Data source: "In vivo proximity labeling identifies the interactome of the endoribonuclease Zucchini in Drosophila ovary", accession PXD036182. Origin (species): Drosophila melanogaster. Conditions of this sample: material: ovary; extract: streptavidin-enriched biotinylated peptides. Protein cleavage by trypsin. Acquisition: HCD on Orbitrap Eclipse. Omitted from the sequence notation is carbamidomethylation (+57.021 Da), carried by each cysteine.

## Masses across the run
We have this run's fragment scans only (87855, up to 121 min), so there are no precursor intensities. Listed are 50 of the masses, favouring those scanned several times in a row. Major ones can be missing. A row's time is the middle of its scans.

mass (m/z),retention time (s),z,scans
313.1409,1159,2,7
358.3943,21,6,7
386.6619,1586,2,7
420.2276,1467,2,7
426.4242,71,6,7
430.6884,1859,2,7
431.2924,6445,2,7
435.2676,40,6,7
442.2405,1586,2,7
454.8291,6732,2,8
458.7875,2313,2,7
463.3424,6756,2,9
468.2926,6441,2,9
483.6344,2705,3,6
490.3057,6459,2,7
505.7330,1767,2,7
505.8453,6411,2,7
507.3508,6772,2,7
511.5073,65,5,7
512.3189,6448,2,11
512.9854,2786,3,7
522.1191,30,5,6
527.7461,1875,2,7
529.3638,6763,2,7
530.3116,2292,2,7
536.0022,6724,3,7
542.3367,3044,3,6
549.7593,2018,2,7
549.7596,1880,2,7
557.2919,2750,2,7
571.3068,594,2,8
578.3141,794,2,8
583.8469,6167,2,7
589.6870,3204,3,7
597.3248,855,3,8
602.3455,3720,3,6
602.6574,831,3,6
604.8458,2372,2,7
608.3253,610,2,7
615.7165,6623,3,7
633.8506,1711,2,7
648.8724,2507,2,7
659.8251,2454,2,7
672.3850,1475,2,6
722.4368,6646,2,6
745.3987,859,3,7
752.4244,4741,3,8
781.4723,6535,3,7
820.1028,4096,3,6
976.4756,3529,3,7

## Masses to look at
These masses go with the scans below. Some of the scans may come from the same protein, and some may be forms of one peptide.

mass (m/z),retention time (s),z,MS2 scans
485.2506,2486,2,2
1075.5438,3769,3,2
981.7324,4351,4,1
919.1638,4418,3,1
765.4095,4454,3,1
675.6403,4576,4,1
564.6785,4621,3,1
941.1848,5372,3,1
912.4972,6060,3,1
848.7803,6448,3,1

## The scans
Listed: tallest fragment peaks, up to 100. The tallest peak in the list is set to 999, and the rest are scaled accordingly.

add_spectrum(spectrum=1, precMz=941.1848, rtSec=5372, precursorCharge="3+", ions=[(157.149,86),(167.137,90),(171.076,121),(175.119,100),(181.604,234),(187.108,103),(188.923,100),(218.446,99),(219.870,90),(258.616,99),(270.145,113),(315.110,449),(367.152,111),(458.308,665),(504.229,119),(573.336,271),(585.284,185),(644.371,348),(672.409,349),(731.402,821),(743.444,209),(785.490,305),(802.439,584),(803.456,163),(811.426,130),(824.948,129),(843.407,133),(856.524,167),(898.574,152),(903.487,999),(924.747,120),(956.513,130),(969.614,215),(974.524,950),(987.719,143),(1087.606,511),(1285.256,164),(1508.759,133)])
Possible identities: {"TSVTDVEFAPKYLGLLLATASADGIIR": "90%"}
Source protein: Nucleoporin seh1 (Nup44A, Q7K2X8)
Fragment annotation: 171.076 b2-H2O, 175.119 y1, 187.108 internal SV, 270.145 b3-H2O, 458.308 y4, 504.229 b5, 573.336 y5, 585.284 b6-H2O, 644.371 y6, 672.409 internal PKYLGL, 731.402 y7, 802.439 y8, 811.426 b15 2+, 903.487 y9, 956.513 y10-H2O, 974.524 y10, 1087.606 y11, 1508.759 b14

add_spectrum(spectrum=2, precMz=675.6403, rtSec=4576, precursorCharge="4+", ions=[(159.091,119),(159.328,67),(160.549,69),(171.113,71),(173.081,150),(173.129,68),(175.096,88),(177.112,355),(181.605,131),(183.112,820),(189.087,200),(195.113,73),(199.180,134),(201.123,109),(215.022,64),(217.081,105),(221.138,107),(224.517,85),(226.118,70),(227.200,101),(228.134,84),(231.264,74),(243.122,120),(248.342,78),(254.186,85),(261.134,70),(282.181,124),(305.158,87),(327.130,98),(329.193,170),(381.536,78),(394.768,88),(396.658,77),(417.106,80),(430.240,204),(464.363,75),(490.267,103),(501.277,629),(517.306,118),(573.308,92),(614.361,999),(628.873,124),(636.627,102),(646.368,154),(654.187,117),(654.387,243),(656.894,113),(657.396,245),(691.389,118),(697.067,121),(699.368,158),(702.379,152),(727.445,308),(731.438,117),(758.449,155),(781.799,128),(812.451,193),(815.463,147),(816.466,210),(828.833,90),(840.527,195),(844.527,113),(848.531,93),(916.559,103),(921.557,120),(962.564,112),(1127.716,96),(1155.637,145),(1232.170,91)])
Possible identities: {"DTPDNLVIHGNLAVLGLLLLKQQSK": "90%"}
Source protein: Neurochondrin homolog (Neurochondrin, Q9VI25)
Fragment annotation: 181.605 y3 2+, 189.087 a2, 217.081 b2, 282.181 y7 3+, 490.267 y4, 731.438 y6, 844.527 y7, 916.559 y17 2+, 1127.716 y10

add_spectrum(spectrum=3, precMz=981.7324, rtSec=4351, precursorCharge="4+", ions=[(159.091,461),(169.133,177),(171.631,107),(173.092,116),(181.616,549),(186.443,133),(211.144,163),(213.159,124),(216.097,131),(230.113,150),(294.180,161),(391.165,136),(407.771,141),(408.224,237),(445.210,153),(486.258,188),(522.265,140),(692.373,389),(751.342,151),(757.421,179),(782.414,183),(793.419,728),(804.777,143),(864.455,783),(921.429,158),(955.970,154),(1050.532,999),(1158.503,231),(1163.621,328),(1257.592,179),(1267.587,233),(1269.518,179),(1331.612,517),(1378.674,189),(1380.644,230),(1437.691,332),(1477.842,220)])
Possible identities: {"AKPFEAIWATNYCTFMRESQTQVIWATGLNNFK as its M+1 isotope": "85%", "another sequence or form": "15%"}
Source protein: Regulator of chromosome condensation (Rcc1, P25171)
Fragment annotation: 159.091 immonium W, 173.092 internal AT, 213.159 internal VI, 216.097 internal TN, 230.113 internal QT, 294.180 y2, 408.224 y3, 445.210 internal PFEA, 522.265 y4, 692.373 y6, 757.421 b7, 793.419 y7, 864.455 y8, 1050.532 y9, 1163.621 y10, 1257.592 y21-NH3 2+, 1380.644 b23 2+

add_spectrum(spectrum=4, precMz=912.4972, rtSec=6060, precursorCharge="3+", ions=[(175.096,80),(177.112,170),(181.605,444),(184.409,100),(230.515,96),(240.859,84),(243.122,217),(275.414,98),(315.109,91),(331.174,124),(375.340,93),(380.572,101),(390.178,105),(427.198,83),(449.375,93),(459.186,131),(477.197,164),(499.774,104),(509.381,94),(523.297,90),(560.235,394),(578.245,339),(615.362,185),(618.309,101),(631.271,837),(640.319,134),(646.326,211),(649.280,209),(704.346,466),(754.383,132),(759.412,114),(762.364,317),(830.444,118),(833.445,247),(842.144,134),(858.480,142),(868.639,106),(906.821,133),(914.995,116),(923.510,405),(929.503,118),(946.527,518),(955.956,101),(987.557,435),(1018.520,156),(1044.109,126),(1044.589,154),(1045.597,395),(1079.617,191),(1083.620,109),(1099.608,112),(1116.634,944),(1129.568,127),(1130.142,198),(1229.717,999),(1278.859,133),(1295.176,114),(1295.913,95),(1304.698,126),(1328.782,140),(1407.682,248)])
Possible identities: {"[Gln->pyro-Glu]-QTTYTALKGAFNQVLAVLTRVSQDK": "99%"}
Source protein: Neurochondrin homolog (Neurochondrin, Q9VI25)
Fragment annotation: 390.178 internal FNQ, 459.186 b4-H2O, 477.197 b4, 523.297 y9 2+, 560.235 b5-H2O, 578.245 b5, 615.362 y11 2+, 631.271 b6-H2O, 640.319 b12 2+, 649.280 b6, 704.346 b13 2+, 762.364 b7, 833.445 y7, 906.821 parent-NH3 3+, 914.995 y17-NH3 2+, 923.510 y17 2+, 929.503 y8-NH3, 946.527 y8, 987.557 y18 2+, 1018.520 b10, 1044.109 y19 2+, 1045.597 y9, 1079.617 y20 2+, 1099.608 y10-NH3, 1116.634 y10, 1229.717 y11, 1295.176 b24 2+, 1328.782 y12, 1407.682 b13

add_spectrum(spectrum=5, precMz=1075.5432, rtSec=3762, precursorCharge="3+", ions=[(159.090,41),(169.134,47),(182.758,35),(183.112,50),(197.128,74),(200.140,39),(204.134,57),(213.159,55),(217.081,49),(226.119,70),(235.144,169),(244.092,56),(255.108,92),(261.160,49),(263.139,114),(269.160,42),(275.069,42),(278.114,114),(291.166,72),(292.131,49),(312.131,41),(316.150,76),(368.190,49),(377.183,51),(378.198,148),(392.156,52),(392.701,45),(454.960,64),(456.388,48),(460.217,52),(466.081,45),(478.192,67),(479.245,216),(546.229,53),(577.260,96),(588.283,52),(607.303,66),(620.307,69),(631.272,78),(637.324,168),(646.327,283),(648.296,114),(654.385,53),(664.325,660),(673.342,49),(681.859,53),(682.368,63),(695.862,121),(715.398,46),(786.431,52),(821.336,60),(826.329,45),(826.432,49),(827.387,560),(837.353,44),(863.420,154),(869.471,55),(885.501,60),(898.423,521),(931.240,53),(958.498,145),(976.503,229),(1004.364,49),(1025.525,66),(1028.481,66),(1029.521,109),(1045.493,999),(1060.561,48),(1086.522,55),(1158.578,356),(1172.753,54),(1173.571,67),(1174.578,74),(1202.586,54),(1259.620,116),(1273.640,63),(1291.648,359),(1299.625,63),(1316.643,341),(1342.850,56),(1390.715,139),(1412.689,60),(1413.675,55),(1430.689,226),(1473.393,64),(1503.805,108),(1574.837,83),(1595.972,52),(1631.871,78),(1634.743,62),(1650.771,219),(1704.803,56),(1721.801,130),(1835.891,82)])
Possible identities: {"VYNEAAKSIVTDVLAGYNGTIFAYGQTSSGK": "99%"}
Source protein: Kinesin heavy chain (Khc, P17210)
Fragment annotation: 200.140 internal AK, 204.134 y2, 213.159 internal IV, 217.081 internal TD, 235.144 a2, 244.092 internal NE, 261.160 internal IF, 263.139 b2, 278.114 internal YN, 291.166 y3, 292.131 internal AGY, 316.150 internal VTD, 377.183 b3, 378.198 y4, 392.156 internal GYNG, 478.192 internal YNEA, 479.245 y5, 577.260 b5, 607.303 y6, 620.307 a6, 631.272 b6-NH3, 637.324 b12-H2O 2+, 646.327 b12 2+, 648.296 b6, 664.325 y7, 695.862 b13 2+, 827.387 y8, 863.420 b8, 898.423 y9, 958.498 b9-H2O, 976.503 b9, 1045.493 y10, 1158.578 y11, 1259.620 y12, 1273.640 b12-H2O, 1291.648 b12, 1299.625 y13-NH3, 1316.643 y13, 1390.715 b13, 1412.689 y14-H2O, 1413.675 y14-NH3, 1430.689 y14, 1503.805 b14, 1574.837 b15, 1631.871 b16, 1650.771 y16, 1721.801 y17

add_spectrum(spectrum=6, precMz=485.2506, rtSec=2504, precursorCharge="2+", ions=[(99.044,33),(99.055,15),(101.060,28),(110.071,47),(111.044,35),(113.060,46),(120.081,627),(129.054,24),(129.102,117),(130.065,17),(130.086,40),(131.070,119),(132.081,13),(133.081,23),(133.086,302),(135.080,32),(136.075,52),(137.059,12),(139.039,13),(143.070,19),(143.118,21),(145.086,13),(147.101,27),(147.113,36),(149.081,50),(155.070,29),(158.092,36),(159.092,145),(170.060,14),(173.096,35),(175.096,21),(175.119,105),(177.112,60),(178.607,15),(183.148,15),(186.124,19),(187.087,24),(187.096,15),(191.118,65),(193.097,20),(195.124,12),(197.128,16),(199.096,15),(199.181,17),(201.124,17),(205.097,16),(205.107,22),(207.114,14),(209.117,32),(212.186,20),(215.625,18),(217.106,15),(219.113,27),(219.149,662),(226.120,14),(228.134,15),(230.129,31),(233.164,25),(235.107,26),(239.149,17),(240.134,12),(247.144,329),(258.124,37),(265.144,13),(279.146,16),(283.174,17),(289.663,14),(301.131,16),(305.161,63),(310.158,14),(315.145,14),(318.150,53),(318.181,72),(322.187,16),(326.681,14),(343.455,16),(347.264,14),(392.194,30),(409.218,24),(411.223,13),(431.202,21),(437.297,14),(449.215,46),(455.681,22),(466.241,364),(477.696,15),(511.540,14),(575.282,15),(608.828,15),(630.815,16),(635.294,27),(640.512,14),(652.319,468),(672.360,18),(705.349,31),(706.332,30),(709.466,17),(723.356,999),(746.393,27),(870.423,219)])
Possible identities: {"VFAWGSFR": "99%"}
Source protein: Regulator of chromosome condensation (Rcc1, P25171)
Fragment annotation: 120.081 immonium F, 158.092 y1-NH3, 159.092 immonium W, 175.119 y1, 191.118 internal FA-CO, 207.114 internal SF-CO, 219.113 internal FA, 219.149 a2, 230.129 internal AW-CO, 235.107 internal SF, 247.144 b2, 258.124 internal AW, 305.161 y2-NH3, 315.145 internal AWG, 318.150 y5-NH3 2+, 318.181 b3, 322.187 y2, 392.194 y3-NH3, 409.218 y3, 449.215 y4-NH3, 466.241 y4, 635.294 y5-NH3, 652.319 y5, 705.349 y6-H2O, 706.332 y6-NH3, 723.356 y6, 870.423 y7

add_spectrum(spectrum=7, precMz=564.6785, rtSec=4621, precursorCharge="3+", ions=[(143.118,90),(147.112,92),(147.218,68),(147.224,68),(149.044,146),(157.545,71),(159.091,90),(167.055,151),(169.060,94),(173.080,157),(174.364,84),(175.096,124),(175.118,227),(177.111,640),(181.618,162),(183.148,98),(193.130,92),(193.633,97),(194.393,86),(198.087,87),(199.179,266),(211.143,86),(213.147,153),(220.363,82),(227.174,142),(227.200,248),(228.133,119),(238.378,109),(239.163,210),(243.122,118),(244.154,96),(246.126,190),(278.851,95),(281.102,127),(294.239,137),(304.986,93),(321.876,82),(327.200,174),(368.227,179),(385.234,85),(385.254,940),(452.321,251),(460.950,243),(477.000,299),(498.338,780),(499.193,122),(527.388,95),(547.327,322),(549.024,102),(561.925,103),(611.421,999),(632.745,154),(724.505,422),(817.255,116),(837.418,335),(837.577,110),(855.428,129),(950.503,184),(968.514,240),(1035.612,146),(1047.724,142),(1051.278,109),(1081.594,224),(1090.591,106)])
Possible identities: {"EGGSWKPLLLIIPLR": "99%"}
Source protein: Cysteine protease (Atg4a, Q9VPW2)
Fragment annotation: 159.091 immonium W, 169.060 b2-H2O, 175.118 y1, 183.148 internal PL-CO, 193.130 y3 2+, 199.179 internal LL-CO, 211.143 internal PL, 227.174 internal LL, 368.227 y3-NH3, 385.254 y3, 452.321 internal KPLL, 498.338 y4, 499.193 b5-H2O, 611.421 y5, 724.505 y6, 837.418 b8-H2O, 855.428 b8, 950.503 b9-H2O, 968.514 b9, 1047.724 y9, 1081.594 b10

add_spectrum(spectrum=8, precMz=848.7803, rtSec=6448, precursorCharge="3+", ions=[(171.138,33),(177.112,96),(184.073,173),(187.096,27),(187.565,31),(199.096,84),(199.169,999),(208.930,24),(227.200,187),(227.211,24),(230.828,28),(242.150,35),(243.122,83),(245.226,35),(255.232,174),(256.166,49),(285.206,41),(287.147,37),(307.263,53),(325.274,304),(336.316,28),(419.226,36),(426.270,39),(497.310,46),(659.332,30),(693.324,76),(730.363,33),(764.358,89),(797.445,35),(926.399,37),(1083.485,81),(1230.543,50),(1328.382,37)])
Possible identities: {"AALIGALAIGTTFLFSTMAGCLTDK as its M+1 isotope": "90%"}
Source protein: Karmoisin, isoform B (kar, C8VV48)
Fragment annotation: 256.166 b3, 426.270 b5, 497.310 b6, 693.324 y6, 764.358 y7, 1083.485 y10, 1230.543 y11

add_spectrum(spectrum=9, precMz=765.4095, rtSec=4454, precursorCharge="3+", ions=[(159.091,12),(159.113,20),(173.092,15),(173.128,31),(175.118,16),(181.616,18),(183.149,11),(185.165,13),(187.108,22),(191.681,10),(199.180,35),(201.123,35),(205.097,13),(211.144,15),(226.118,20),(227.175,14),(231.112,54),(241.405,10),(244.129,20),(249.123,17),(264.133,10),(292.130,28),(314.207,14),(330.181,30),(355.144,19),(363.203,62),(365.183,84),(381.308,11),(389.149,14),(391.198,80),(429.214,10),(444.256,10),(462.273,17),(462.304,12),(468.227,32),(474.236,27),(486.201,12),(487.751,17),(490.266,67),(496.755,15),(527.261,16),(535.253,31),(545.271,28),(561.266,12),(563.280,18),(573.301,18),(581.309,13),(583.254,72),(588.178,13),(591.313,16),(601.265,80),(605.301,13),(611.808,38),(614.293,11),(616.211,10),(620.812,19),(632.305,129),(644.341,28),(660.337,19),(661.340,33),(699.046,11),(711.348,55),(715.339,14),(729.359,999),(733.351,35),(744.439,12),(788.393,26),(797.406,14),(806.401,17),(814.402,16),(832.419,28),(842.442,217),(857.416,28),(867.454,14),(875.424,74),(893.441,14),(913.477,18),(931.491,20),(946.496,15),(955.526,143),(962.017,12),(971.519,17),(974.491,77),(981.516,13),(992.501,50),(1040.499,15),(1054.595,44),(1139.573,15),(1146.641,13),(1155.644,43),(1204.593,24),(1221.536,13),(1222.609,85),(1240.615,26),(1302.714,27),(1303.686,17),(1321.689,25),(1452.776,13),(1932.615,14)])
Possible identities: {"VSGFVTAGSSVFTVILPPCLDK": "99%"}
Source protein: Karmoisin, isoform B (kar, C8VV48)
Fragment annotation: 159.113 a2, 173.092 internal TA, 173.128 internal VT-CO, 183.149 internal LP-CO, 187.108 b2, 199.180 internal IL-CO, 201.123 internal VT, 205.097 internal GF, 211.144 internal LP, 226.118 b3-H2O, 227.175 internal IL, 231.112 internal FT-H2O, 244.129 b3, 249.123 internal FT, 292.130 internal SGF, 314.207 internal TVI, 355.144 internal PPC, 363.203 a4, 365.183 y6 2+, 389.149 internal CLD, 391.198 b4, 462.273 a5, 468.227 internal LPPC, 486.201 internal PCLD, 490.266 b5, 535.253 y4, 573.301 b6-H2O, 583.254 internal PPCLD, 591.313 b6, 614.293 y5-H2O, 632.305 y5, 644.341 b7-H2O, 711.348 y6-H2O, 729.359 y6, 788.393 b9-H2O, 806.401 b9, 842.442 y7, 875.424 b10-H2O, 893.441 b10, 955.526 y8, 974.491 b11-H2O, 992.501 b11, 1054.595 y9, 1139.573 b12, 1155.644 y10, 1222.609 b13-H2O, 1240.615 b13, 1302.714 y11, 1321.689 b14-H2O, 1452.776 b15

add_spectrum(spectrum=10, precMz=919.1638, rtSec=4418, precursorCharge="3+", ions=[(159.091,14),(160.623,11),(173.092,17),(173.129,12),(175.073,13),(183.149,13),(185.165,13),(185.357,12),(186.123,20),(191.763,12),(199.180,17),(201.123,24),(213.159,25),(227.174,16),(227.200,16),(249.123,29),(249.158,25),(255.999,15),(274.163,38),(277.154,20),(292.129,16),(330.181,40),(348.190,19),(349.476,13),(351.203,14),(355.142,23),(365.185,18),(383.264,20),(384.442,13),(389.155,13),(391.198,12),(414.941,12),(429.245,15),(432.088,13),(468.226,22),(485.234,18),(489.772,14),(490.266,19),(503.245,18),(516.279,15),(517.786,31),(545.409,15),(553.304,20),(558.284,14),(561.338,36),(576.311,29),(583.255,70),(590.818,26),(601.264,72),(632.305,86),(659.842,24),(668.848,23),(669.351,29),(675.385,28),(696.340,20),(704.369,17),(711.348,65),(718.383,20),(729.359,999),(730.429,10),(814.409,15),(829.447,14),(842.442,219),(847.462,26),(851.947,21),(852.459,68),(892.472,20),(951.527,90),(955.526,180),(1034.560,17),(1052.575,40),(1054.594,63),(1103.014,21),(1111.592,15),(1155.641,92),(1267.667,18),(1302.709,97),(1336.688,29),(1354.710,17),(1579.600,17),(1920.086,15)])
Relative to scan 9, this peptide measures about 461.26 Da heavier. Recurring here: scan 9's y5, y6, y6 2+, y7, y8, y9, y10 and y11. Shifted by that mass: scan 9's b4 to 852.459 (b8 here), b5 to 951.527 (b9 here), b6 to 1052.575 (b10 here), b9 to 1267.667 (b13 here).
Possible identities: {"YLGKVSGFVTAGSSVFTVILPPCLDK": "99%"}
Source protein: Karmoisin, isoform B (kar, C8VV48)
Fragment annotation: 173.092 internal TA, 173.129 internal VT-CO, 185.165 internal VI-CO, 186.123 internal GK, 199.180 internal IL-CO, 201.123 internal VT, 213.159 internal VI, 227.174 internal IL, 249.123 internal FT, 249.158 a2, 277.154 b2, 292.129 internal SGF, 330.181 internal FVT-H2O, 348.190 internal FVT, 355.142 internal PPC, 365.185 y6 2+, 391.198 internal VSGF, 468.226 internal LPPC, 517.786 b10-H2O 2+, 553.304 b11-H2O 2+, 561.338 b5, 583.255 internal PPCLD, 590.818 b12 2+, 632.305 y5, 668.848 b14-H2O 2+, 669.351 b14-H2O 2+ isotope, 711.348 y6-H2O, 718.383 b15-H2O 2+, 729.359 y6, 842.442 y7, 852.459 b8, 892.472 b18-NH3 2+, 951.527 b9, 955.526 y8, 1034.560 b10-H2O, 1052.575 b10, 1054.594 y9, 1155.641 y10, 1267.667 b13, 1302.709 y11, 1336.688 b14-H2O

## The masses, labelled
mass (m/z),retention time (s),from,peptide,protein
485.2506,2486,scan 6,VFAWGSFR,Rcc1
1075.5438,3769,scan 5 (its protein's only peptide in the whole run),VYNEAAKSIVTDVLAGYNGTIFAYGQTSSGK,Khc (rests on one peptide)
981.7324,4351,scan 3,AKPFEAIWATNYCTFMRESQTQVIWATGLNNFK as its M+1 isotope,Rcc1
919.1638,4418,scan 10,YLGKVSGFVTAGSSVFTVILPPCLDK,kar
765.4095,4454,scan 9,VSGFVTAGSSVFTVILPPCLDK,kar
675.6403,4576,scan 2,DTPDNLVIHGNLAVLGLLLLKQQSK,Neurochondrin
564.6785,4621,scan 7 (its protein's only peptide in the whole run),EGGSWKPLLLIIPLR,Atg4a (rests on one peptide)
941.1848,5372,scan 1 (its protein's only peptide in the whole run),TSVTDVEFAPKYLGLLLATASADGIIR,Nup44A (rests on one peptide)
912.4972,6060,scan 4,[Gln->pyro-Glu]-QTTYTALKGAFNQVLAVLTRVSQDK,Neurochondrin
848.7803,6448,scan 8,AALIGALAIGTTFLFSTMAGCLTDK as its M+1 isotope,kar

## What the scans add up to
- Scans 2 and 4: 2 peptides of Neurochondrin homolog (Neurochondrin, Q9VI25). These scans cover residues 343-367 and 555-579 of its 723 residues.
- Scans 3 and 6: 2 peptides of Regulator of chromosome condensation (Rcc1, P25171). These scans cover residues 147-154 and 240-272 of its 547 residues.
- Scans 8, 9 and 10: 3 peptides of Karmoisin, isoform B (kar, C8VV48). These scans cover residues 124-148 and 209-234 of its 612 residues.